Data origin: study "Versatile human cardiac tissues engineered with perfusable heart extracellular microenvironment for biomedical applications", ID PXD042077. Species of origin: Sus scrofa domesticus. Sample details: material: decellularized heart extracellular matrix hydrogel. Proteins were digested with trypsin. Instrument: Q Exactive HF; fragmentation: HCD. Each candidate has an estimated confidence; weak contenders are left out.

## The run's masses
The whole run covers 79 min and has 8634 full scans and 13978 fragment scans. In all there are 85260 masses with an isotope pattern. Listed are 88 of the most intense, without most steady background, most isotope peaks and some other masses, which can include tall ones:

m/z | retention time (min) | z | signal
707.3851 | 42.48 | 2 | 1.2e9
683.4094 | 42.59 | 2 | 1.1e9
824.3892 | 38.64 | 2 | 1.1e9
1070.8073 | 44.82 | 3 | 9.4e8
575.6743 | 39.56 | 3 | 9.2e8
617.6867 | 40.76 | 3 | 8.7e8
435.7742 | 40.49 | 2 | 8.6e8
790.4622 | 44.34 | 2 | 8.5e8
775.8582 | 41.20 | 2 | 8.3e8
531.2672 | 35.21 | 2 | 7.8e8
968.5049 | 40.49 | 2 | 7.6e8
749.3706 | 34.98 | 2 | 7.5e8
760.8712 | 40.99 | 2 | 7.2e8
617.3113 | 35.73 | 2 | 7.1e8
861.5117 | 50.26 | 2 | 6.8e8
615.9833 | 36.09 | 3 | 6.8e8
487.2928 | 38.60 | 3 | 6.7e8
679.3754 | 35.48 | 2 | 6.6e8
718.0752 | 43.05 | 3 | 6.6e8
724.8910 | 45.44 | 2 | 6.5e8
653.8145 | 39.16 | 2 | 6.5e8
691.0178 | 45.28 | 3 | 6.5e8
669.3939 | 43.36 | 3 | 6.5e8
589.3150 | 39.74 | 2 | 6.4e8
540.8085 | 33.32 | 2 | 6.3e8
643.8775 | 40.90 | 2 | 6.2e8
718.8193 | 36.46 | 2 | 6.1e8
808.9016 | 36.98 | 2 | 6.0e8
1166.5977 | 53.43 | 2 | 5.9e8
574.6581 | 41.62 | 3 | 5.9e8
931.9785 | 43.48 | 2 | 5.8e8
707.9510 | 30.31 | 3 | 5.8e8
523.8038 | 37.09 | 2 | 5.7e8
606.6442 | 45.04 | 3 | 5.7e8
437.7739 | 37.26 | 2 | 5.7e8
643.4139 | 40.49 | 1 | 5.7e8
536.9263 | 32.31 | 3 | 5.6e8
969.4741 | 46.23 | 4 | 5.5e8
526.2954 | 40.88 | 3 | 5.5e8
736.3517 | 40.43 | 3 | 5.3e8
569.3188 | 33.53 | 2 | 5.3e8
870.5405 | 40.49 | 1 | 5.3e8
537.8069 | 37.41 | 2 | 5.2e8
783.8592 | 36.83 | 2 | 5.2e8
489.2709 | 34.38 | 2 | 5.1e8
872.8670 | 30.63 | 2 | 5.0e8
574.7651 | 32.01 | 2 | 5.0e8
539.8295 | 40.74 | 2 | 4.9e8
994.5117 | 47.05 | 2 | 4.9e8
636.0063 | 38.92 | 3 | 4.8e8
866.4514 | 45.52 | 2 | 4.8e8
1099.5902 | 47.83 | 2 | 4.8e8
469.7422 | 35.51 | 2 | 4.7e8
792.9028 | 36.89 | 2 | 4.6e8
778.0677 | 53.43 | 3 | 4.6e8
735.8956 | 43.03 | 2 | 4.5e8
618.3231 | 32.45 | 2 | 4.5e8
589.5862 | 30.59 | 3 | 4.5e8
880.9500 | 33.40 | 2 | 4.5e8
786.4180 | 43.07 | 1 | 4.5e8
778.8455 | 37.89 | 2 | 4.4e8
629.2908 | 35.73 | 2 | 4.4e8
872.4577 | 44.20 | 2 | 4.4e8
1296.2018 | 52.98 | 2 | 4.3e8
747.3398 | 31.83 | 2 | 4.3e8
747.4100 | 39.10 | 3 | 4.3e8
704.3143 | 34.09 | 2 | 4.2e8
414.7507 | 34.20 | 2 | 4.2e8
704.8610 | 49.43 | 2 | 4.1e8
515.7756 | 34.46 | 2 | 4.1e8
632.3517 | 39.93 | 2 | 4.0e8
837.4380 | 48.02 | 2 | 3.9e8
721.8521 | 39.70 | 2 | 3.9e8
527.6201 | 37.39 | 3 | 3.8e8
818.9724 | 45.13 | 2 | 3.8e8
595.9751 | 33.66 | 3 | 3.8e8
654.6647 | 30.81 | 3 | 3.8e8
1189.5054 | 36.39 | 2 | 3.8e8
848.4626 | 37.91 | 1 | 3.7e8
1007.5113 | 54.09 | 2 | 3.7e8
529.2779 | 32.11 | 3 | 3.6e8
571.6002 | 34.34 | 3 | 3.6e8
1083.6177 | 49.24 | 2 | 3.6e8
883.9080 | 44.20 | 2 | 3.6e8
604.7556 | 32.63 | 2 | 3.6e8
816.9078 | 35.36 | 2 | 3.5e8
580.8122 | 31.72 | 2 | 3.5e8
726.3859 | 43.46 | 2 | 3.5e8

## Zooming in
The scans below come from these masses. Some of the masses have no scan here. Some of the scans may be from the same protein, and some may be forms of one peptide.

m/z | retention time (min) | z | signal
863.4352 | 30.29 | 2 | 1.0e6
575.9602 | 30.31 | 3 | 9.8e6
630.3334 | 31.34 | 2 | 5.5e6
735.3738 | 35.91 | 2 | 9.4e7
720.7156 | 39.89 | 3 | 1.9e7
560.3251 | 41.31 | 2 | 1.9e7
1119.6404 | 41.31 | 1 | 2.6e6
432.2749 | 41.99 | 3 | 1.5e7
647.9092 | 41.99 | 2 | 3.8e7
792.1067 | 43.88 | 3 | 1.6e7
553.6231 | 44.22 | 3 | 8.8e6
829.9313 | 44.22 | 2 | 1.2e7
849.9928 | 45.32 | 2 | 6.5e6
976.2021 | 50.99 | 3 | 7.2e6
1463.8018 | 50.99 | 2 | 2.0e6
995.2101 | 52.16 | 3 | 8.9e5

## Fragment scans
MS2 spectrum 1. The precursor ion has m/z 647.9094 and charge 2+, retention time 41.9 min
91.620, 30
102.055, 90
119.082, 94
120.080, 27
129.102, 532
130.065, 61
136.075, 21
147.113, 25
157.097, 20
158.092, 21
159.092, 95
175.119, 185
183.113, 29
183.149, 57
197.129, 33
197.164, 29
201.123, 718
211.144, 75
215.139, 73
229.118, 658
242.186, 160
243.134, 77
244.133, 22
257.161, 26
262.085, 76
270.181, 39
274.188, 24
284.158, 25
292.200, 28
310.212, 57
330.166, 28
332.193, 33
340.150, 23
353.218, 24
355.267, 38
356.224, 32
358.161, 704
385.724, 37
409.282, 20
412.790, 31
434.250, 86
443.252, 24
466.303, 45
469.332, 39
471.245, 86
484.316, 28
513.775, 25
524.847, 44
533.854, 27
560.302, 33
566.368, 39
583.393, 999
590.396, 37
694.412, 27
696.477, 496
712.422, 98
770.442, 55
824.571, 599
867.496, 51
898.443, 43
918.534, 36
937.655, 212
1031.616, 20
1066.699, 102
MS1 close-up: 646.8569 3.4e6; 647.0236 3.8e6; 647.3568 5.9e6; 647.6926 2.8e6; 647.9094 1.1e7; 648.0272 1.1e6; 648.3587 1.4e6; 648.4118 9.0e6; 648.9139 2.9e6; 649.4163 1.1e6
Fragment matches: E immonium 102.055; y1-NH3 158.092; y1 175.119; internal IP-CO 183.149; a2 201.123; internal IP 211.144; internal LE-CO 215.139; b2 229.118; internal IK 242.186; internal LE 243.134; y2-NH3 257.161; y2 274.188; y5++ 292.200; internal PIV 310.212; a3 330.166; b3-H2O 340.150; internal IKI 355.267; b3 358.161; internal PIVV 409.282; y7++ 412.790; a4 443.252; y8++ 469.332; b4 471.245; internal LEIK 484.316; y9-H2O++ 524.847; y9++ 533.854; y5-NH3 566.368; y5 583.393; y10++ 590.396; b6-H2O 694.412; y6 696.477; b6 712.422; y7 824.571; y8 937.655; y9 1066.699
Peptide candidates:
* DLEIKIPIVVR | confident, 99%
From: Succinate--CoA ligase [ADP-forming] subunit beta, mitochondrial (SUCLA2, A0A480YBM2)

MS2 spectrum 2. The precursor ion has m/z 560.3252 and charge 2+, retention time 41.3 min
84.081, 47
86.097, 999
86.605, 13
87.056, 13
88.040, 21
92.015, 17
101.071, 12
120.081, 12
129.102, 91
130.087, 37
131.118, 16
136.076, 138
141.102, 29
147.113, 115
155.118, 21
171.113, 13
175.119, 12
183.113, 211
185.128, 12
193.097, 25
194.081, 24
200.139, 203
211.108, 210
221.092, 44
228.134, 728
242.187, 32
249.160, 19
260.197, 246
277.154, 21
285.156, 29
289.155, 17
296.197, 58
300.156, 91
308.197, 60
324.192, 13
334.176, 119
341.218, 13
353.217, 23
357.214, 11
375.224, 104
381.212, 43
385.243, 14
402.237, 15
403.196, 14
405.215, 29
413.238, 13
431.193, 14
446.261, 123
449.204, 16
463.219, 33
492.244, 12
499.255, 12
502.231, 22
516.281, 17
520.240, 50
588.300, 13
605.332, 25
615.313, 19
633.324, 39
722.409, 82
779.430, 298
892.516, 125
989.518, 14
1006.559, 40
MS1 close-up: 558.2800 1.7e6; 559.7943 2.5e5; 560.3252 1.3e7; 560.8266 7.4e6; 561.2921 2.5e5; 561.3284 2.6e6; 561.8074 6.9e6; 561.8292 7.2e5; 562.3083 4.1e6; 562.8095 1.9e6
Fragment matches: K-NH3 immonium 84.081; L/I immonium 86.097; N immonium 87.056; D immonium 88.040; y1-H2O 129.102; y1-NH3 130.087; Y immonium 136.076; y1 147.113; internal IG 171.113; internal LA 185.128; internal GY-CO 193.097; a2 200.139; b2-NH3 211.108; internal GY 221.092; b2 228.134; y2-H2O 242.187; internal YL-CO 249.160; y2 260.197; internal YL 277.154; internal NIG 285.156; internal LAD 300.156; b3-NH3 324.192; internal IGY 334.176; b3 341.218; y3-H2O 357.214; y3 375.224; b4-NH3 381.212; internal GYLA 405.215; internal LADL 413.238; y4 446.261; internal YLAD 463.219; y6 722.409; y7 779.430; y8 892.516; y9 1006.559
Peptide candidates:
* LNIGYLADLK | confident, 99%
From: Plasminogen activator inhibitor 2 (SERPINB2, F1SMW7)

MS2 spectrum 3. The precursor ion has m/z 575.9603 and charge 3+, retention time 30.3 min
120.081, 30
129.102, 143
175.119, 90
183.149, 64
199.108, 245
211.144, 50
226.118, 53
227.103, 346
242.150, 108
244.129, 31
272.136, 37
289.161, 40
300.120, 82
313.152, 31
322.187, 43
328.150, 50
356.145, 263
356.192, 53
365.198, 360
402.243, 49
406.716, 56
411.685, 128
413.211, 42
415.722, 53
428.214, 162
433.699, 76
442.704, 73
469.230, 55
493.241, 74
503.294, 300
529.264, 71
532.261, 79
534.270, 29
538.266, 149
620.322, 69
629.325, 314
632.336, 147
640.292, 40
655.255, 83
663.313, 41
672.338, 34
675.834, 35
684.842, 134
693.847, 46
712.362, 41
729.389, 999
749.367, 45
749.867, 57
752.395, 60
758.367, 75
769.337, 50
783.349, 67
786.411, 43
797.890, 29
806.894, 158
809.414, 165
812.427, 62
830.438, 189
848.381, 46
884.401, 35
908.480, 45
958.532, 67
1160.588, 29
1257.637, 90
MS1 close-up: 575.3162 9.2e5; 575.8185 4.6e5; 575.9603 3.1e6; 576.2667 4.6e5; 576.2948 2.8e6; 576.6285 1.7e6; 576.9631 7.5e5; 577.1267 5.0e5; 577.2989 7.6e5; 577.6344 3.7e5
Fragment matches: y1 175.119; a2 183.149; internal TP 199.108; b2 211.144; internal PE 227.103; internal DK 244.129; y2-NH3 272.136; y2 289.161; internal PSD 300.120; internal TPE 328.150; internal PEE 356.145; y6-H2O++ 356.192; y6++ 365.198; y3 402.243; y7-H2O++ 406.716; y7++ 415.722; internal PSDK 428.214; b4 469.230; y4 503.294; internal PSDKT 529.264; y14+++ 538.266; y11-H2O++ 620.322; y11++ 629.325; y5 632.336; internal PEEPSD 655.255; y12-H2O++ 684.842; y12++ 693.847; y6-NH3 712.362; y6 729.389; y13-H2O++ 749.367; y13-H2O++ 13C 749.867; y13++ 758.367; y14-H2O++ 797.890; y14++ 806.894; y7-H2O 812.427; y7 830.438; y8 958.532; y10 1160.588; y11 1257.637
Peptide candidates:
* IPEEPSDKTPETINR | confident, 99%
From: Muscular LMNA interacting protein (A0A8D0YJ92)

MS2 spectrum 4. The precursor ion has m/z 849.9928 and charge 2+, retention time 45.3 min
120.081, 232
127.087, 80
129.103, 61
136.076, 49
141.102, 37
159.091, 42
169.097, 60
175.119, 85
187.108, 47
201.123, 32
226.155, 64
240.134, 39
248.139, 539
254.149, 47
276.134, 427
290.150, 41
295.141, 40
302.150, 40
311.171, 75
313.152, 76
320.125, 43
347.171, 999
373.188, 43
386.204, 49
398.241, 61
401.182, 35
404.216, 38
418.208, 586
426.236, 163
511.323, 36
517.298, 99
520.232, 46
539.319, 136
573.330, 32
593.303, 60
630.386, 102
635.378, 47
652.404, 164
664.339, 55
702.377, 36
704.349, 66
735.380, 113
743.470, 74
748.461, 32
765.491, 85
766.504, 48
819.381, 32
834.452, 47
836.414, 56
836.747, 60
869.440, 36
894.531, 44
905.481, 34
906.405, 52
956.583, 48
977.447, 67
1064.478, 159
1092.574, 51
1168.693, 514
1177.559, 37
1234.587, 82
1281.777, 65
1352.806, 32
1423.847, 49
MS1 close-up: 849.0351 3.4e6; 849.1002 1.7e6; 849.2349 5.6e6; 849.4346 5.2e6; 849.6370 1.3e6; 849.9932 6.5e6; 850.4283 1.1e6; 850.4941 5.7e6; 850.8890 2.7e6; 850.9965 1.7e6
Fragment matches: F immonium 120.081; y1-H2O 129.103; a2 248.139; b2 276.134; internal FAA 290.150; internal PTN-H2O 295.141; internal PTN 313.152; b3 347.171; y3-H2O 386.204; y3 404.216; b4 418.208; internal IPTN 426.236; y4 517.298; internal PTNIL 539.319; y5 630.386; internal PTNILL 652.404; y6 743.470; y10 1168.693; y11 1281.777; y12 1352.806; y13 1423.847
Peptide candidates:
* [Carbamidomethyl]-AFAAIPTNILLLEQK | likely, 75%
From: Muscular LMNA interacting protein (A0A8D0YJ92), if the peptide is right

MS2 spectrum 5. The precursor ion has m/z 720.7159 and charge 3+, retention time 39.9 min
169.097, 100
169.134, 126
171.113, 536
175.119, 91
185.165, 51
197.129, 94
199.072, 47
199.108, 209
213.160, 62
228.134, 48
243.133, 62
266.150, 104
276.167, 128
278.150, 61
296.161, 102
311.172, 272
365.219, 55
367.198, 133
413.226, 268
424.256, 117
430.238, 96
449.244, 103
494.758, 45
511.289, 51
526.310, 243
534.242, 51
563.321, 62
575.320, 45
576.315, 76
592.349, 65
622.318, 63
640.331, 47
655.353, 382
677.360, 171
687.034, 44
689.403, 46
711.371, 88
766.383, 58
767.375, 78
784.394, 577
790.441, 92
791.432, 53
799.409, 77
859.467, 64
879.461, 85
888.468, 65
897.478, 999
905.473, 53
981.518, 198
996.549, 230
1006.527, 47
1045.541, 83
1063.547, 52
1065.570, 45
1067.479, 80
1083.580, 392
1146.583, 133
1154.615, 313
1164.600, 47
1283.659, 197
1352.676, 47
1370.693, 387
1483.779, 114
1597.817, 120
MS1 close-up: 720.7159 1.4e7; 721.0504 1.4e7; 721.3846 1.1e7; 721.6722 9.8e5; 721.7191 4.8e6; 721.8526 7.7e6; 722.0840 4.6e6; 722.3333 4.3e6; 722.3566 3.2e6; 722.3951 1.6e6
Fragment matches: internal PA 169.097; internal PV-CO 169.134; a2 171.113; y1 175.119; internal VL-CO 185.165; internal PV 197.129; b2 199.108; internal VL 213.160; internal NL 228.134; internal LE 243.133; internal PPA 266.150; y2 276.167; b3-H2O 278.150; b3 296.161; internal PVN 311.172; internal PAPV 365.219; b4 367.198; y3 413.226; internal PVNL 424.256; y7++ 449.244; internal PVNLS 511.289; y4 526.310; b6 563.321; internal PPAPVN 576.315; internal PAPVNL 592.349; internal PVNLSE 640.331; y5 655.353; b7 677.360; y19+++ 687.034; y6-H2O 766.383; y6-NH3 767.375; y6 784.394; b8 790.441; y14++ 799.409; b9-H2O 859.467; y7-H2O 879.461; y16-H2O++ 888.468; y7 897.478; y18++ 981.518; y8 996.549; b10 1006.527; y9-H2O 1065.570; y9 1083.580; b12-H2O 1146.583; y10 1154.615; b12 1164.600; y11 1283.659; y12-H2O 1352.676; y12 1370.693; y13 1483.779; y14 1597.817
Peptide candidates:
* TPPAPVNLSEASVLEEIHTR | confident, 99%
From: Muscular LMNA interacting protein (A0A8D0YJ92)

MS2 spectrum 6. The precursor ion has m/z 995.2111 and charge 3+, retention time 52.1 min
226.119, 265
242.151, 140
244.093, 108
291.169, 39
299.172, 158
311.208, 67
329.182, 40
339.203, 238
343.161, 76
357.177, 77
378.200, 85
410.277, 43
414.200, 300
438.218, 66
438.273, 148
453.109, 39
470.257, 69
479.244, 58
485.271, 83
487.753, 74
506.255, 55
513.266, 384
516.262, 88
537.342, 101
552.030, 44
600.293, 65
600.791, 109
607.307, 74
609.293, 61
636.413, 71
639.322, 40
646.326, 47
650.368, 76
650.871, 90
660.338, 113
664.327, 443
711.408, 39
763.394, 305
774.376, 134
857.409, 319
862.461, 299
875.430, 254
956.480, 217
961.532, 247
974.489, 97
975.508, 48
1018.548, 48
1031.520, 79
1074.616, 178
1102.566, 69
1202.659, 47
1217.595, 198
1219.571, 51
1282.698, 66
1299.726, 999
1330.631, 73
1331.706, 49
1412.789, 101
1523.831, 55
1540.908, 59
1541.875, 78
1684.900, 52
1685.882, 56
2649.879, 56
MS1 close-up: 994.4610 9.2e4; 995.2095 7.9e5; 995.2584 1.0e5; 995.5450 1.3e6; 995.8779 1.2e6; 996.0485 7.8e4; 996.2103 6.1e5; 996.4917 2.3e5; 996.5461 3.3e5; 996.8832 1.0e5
Fragment matches: internal PQ 226.119; internal IQ 242.151; internal QD 244.093; y3 291.169; b2 299.172; internal TVGA 329.182; internal QLP 339.203; internal QDV 343.161; internal GADI 357.177; y4 378.200; b3 414.200; internal PQIV 438.273; a4 485.271; y5 506.255; b4 513.266; internal PQIVV 537.342; y6 607.307; internal PQIVVV 636.413; y7-H2O 646.326; y13++ 650.368; y13++ 13C 650.871; b5 660.338; y7 664.327; y8 763.394; b6 774.376; b7-H2O 857.409; y9 862.461; b7 875.430; b8-H2O 956.480; y10 961.532; b8 974.489; b9 1031.520; y11 1074.616; b10 1102.566; y12 1202.659; b11 1217.595; y13-NH3 1282.698; y13 1299.726; y14 1412.789; y15-NH3 1523.831; b15 1684.900
Peptide candidates:
* [Carbamidomethyl]-LQDVFNTVGADIIQLPQIVVVGTQSSGK | likely, 75%
From: Dynamin-1-like protein (A0A4X1VVA7), if the peptide is right

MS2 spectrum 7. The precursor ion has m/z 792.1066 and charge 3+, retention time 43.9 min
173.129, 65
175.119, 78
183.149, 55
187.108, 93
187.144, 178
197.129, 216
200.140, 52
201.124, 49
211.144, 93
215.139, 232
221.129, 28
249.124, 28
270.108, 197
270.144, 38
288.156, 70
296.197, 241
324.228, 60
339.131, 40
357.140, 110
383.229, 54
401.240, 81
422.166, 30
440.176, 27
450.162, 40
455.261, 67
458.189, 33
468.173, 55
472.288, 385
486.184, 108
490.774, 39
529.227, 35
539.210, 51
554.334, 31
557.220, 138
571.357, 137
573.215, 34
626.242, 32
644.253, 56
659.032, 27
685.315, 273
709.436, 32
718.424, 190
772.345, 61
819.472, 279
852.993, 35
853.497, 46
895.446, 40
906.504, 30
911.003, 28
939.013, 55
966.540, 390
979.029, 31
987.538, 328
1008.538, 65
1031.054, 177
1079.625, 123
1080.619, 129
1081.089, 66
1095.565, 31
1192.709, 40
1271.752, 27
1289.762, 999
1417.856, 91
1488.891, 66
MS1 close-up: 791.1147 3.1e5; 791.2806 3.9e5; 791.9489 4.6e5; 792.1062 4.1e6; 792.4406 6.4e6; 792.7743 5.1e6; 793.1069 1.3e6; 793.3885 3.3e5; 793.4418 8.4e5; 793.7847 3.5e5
Fragment matches: internal TV-CO 173.129; y1 175.119; internal PL-CO 183.149; internal VS 187.108; a2 187.144; b2-H2O 197.129; internal AK 200.140; internal TV 201.124; internal PL 211.144; b2 215.139; internal FT-CO 221.129; internal FT 249.124; internal PGD 270.108; internal TVS-H2O 270.144; internal TVS 288.156; b3-H2O 296.197; internal PLI 324.228; internal SPGD 357.140; b4-H2O 383.229; b4 401.240; y4-NH3 455.261; y4 472.288; internal PGDSE 486.184; y5-NH3 554.334; internal PGDSEA 557.220; y5 571.357; y12++ 709.436; y6 718.424; y7 819.472; y15++ 852.993; y15++ 13C 853.497; y17++ 939.013; y8 966.540; y18-NH3++ 979.029; y18++ 987.538; y19++ 1031.054; y9 1079.625; y10 1192.709; y11-H2O 1271.752; y11 1289.762; y12 1417.856; y13 1488.891
Peptide candidates:
* LTVSPGDSEAKPLIFTFVPTVR | confident, 99%
From: Muscular LMNA interacting protein (A0A8D0YJ92)

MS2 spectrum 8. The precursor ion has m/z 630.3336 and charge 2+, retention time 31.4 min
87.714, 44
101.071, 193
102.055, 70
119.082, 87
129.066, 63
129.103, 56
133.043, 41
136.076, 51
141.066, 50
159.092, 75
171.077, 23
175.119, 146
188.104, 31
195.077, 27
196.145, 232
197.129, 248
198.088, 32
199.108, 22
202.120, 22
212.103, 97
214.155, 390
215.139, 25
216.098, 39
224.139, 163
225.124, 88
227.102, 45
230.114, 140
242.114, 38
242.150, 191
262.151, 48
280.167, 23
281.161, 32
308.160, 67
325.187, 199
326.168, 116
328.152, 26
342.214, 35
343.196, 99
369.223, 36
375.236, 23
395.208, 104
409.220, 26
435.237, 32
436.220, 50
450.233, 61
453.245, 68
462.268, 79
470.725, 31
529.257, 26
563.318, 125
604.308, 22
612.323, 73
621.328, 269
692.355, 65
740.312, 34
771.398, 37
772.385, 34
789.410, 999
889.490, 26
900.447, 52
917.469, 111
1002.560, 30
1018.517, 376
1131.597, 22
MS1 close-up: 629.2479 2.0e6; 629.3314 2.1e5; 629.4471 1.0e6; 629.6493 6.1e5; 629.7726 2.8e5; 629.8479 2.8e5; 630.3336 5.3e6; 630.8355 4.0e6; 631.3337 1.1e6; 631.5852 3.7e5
Fragment matches: a1 101.071; E immonium 102.055; y1 175.119; internal LT-H2O 197.129; internal PE-CO 199.108; internal TQ-CO 202.120; internal TQ-H2O 212.103; a2 214.155; internal LT 215.139; b2-H2O 224.139; b2-NH3 225.124; internal PE 227.102; internal TQ 230.114; b2 242.150; y2 262.151; b3-H2O 325.187; b3-NH3 326.168; internal PET 328.152; b3 343.196; y3 375.236; y7++ 395.208; y8-H2O++ 450.233; b4-H2O 453.245; y4 462.268; y5 563.318; p-H2O++ 621.328; y6 692.355; y7-H2O 771.398; y7-NH3 772.385; y7 789.410; y8-NH3 900.447; y8 917.469; y9 1018.517; y10 1131.597
Peptide candidates:
* QLTQPETSLSR | confident, 99%
From: Drebrin-like protein (A0A8D0QNV0)

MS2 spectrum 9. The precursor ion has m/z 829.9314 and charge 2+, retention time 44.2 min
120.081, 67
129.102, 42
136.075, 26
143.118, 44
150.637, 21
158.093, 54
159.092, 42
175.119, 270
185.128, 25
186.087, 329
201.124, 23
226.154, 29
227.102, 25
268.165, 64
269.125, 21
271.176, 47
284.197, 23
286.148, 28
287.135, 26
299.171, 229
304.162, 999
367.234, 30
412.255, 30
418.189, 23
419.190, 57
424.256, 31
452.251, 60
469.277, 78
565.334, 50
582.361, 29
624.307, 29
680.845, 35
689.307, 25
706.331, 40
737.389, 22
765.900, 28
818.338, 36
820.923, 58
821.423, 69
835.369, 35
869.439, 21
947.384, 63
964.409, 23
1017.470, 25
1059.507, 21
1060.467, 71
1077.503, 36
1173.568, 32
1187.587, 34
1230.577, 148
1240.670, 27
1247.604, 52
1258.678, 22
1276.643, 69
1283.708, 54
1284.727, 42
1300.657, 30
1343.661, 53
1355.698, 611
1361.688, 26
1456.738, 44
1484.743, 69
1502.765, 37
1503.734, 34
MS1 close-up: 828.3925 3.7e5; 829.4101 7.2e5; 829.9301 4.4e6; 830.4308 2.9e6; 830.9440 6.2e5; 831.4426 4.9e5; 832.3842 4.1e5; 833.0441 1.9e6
Fragment matches: y1-NH3 158.093; y1 175.119; a3 271.176; internal VAL 284.197; b3 299.171; b4 412.255; y10++ 624.307; y11++ 680.845; y13++ 765.900; p-H2O++ 820.923; p-NH3++ 821.423; y10-NH3 1230.577; y10 1247.604; b11 1300.657; y11-NH3 1343.661; a13 1456.738; b13 1484.743
Peptide candidates:
* QVALRSC[Carbamidomethyl]NQSRPSR | probable, 90%
From: Endogenous retrovirus group K member 25 Pol (A0A287A0G8)

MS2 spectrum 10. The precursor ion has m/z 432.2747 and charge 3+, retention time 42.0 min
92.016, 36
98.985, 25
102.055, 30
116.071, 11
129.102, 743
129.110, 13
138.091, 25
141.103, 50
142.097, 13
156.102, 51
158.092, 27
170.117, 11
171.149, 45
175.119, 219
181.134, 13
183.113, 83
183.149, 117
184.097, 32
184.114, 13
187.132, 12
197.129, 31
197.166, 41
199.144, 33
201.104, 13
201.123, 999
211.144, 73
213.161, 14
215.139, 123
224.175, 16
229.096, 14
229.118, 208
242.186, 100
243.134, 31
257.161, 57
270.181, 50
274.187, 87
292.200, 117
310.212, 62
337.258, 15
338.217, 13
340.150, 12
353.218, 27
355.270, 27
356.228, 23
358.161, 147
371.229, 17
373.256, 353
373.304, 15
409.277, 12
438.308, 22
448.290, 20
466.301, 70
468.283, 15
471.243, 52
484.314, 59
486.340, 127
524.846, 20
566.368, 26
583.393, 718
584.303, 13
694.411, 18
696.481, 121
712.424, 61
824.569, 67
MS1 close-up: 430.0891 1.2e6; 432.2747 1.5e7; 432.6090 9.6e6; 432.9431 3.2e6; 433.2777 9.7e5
The same neutral mass as scan 1, in a different charge state and at about the same time. Recurring here: that scan's b4, b6, y1, y2, y5, y5++, y6 and y7.
Fragment matches: E immonium 102.055; y1-NH3 158.092; internal VV-CO 171.149; y1 175.119; internal IP-CO 183.149; y3++ 187.132; internal VV 199.144; a2 201.123; internal IP 211.144; internal IV 213.161; internal LE-CO 215.139; b2 229.118; internal IK 242.186; internal LE 243.134; y2-NH3 257.161; y2 274.187; y5++ 292.200; internal PIV 310.212; b3-H2O 340.150; internal EIK-H2O 353.218; internal IKI 355.270; y3-NH3 356.228; b3 358.161; internal EIK 371.229; y3 373.256; internal PIVV 409.277; b4 471.243; internal LEIK 484.314; y4 486.340; y9-H2O++ 524.846; y5-NH3 566.368; y5 583.393; b6-H2O 694.411; y6 696.481; b6 712.424; y7 824.569
Peptide candidates:
* DLEIKIPIVVR | confident, 99%
From: Succinate--CoA ligase [ADP-forming] subunit beta, mitochondrial (SUCLA2, A0A480YBM2)

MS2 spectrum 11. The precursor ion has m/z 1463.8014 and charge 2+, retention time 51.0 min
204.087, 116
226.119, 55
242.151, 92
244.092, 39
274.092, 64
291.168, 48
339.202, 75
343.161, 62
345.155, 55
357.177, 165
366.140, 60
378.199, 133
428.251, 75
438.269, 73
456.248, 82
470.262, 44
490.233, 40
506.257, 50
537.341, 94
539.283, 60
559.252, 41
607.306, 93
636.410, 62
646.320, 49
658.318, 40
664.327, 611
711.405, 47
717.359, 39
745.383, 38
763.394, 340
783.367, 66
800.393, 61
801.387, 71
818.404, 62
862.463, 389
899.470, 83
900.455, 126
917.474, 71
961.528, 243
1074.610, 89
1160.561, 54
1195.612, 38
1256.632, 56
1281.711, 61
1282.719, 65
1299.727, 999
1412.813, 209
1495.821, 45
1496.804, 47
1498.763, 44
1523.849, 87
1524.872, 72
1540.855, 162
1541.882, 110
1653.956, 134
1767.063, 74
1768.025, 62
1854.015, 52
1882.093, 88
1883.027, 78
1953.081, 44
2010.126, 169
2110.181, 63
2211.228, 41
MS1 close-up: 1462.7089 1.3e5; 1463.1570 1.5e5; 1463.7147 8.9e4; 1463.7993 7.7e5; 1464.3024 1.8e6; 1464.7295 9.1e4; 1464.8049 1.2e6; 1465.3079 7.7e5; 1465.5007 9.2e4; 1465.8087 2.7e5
Fragment matches: internal PQ 226.119; b2 242.151; internal QD 244.092; y3 291.168; internal QLP 339.202; internal QDV 343.161; b3 357.177; y4 378.199; a4 428.251; internal PQIV 438.269; b4 456.248; internal DIIQ 470.262; internal QDVF 490.233; y5 506.257; internal PQIVV 537.341; y6 607.306; internal PQIVVV 636.410; y7-H2O 646.320; y7 664.327; b6 717.359; y8-H2O 745.383; y8 763.394; b7-H2O 800.393; b7-NH3 801.387; b7 818.404; y9 862.463; b8-H2O 899.470; b8-NH3 900.455; b8 917.474; y10 961.528; y11 1074.610; b11 1160.561; y13-H2O 1281.711; y13-H2O 13C 1282.719; y13 1299.727; y14 1412.813; y15-NH3 1523.849; y16 1653.956; y20 2010.126
Peptide candidates:
* LQDVFNTVGADIIQLPQIVVVGTQSSGK | confident, 99%
From: Dynamin-1-like protein (A0A4X1VVA7)

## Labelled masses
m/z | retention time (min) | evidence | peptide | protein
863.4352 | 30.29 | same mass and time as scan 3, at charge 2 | IPEEPSDKTPETINR | Muscular LMNA interacting protein (A0A8D0YJ92)
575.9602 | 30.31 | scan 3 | IPEEPSDKTPETINR | Muscular LMNA interacting protein (A0A8D0YJ92)
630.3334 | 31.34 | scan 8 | QLTQPETSLSR | Drebrin-like protein (A0A8D0QNV0)
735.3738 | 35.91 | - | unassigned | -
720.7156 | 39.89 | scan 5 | TPPAPVNLSEASVLEEIHTR | Muscular LMNA interacting protein (A0A8D0YJ92)
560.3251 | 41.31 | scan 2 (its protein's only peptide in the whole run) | LNIGYLADLK | SERPINB2 (rests on one peptide)
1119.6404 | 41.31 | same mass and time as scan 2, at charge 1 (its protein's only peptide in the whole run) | LNIGYLADLK | SERPINB2 (rests on one peptide)
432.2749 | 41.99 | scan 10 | DLEIKIPIVVR | SUCLA2
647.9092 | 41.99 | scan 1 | DLEIKIPIVVR | SUCLA2
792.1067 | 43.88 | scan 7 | LTVSPGDSEAKPLIFTFVPTVR | Muscular LMNA interacting protein (A0A8D0YJ92)
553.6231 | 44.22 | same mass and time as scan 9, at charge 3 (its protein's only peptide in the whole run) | QVALRSC[Carbamidomethyl]NQSRPSR | Endogenous retrovirus group K member 25 Pol (A0A287A0G8) (rests on one peptide)
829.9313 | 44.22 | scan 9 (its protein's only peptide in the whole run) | QVALRSC[Carbamidomethyl]NQSRPSR | Endogenous retrovirus group K member 25 Pol (A0A287A0G8) (rests on one peptide)
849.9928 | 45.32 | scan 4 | [Carbamidomethyl]-AFAAIPTNILLLEQK (uncertain) | Muscular LMNA interacting protein (A0A8D0YJ92), if the peptide is right
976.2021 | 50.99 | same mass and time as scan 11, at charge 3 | LQDVFNTVGADIIQLPQIVVVGTQSSGK | Dynamin-1-like protein (A0A4X1VVA7)
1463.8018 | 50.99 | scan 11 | LQDVFNTVGADIIQLPQIVVVGTQSSGK | Dynamin-1-like protein (A0A4X1VVA7)
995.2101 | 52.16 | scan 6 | [Carbamidomethyl]-LQDVFNTVGADIIQLPQIVVVGTQSSGK (uncertain) | Dynamin-1-like protein (A0A4X1VVA7), if the peptide is right

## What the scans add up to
- Scans 3, 5 and 7: 3 peptides of Muscular LMNA interacting protein (A0A8D0YJ92). These scans cover residues 20-41, 59-73 and 232-251 of its 846 residues. Scan 4 may belong here too.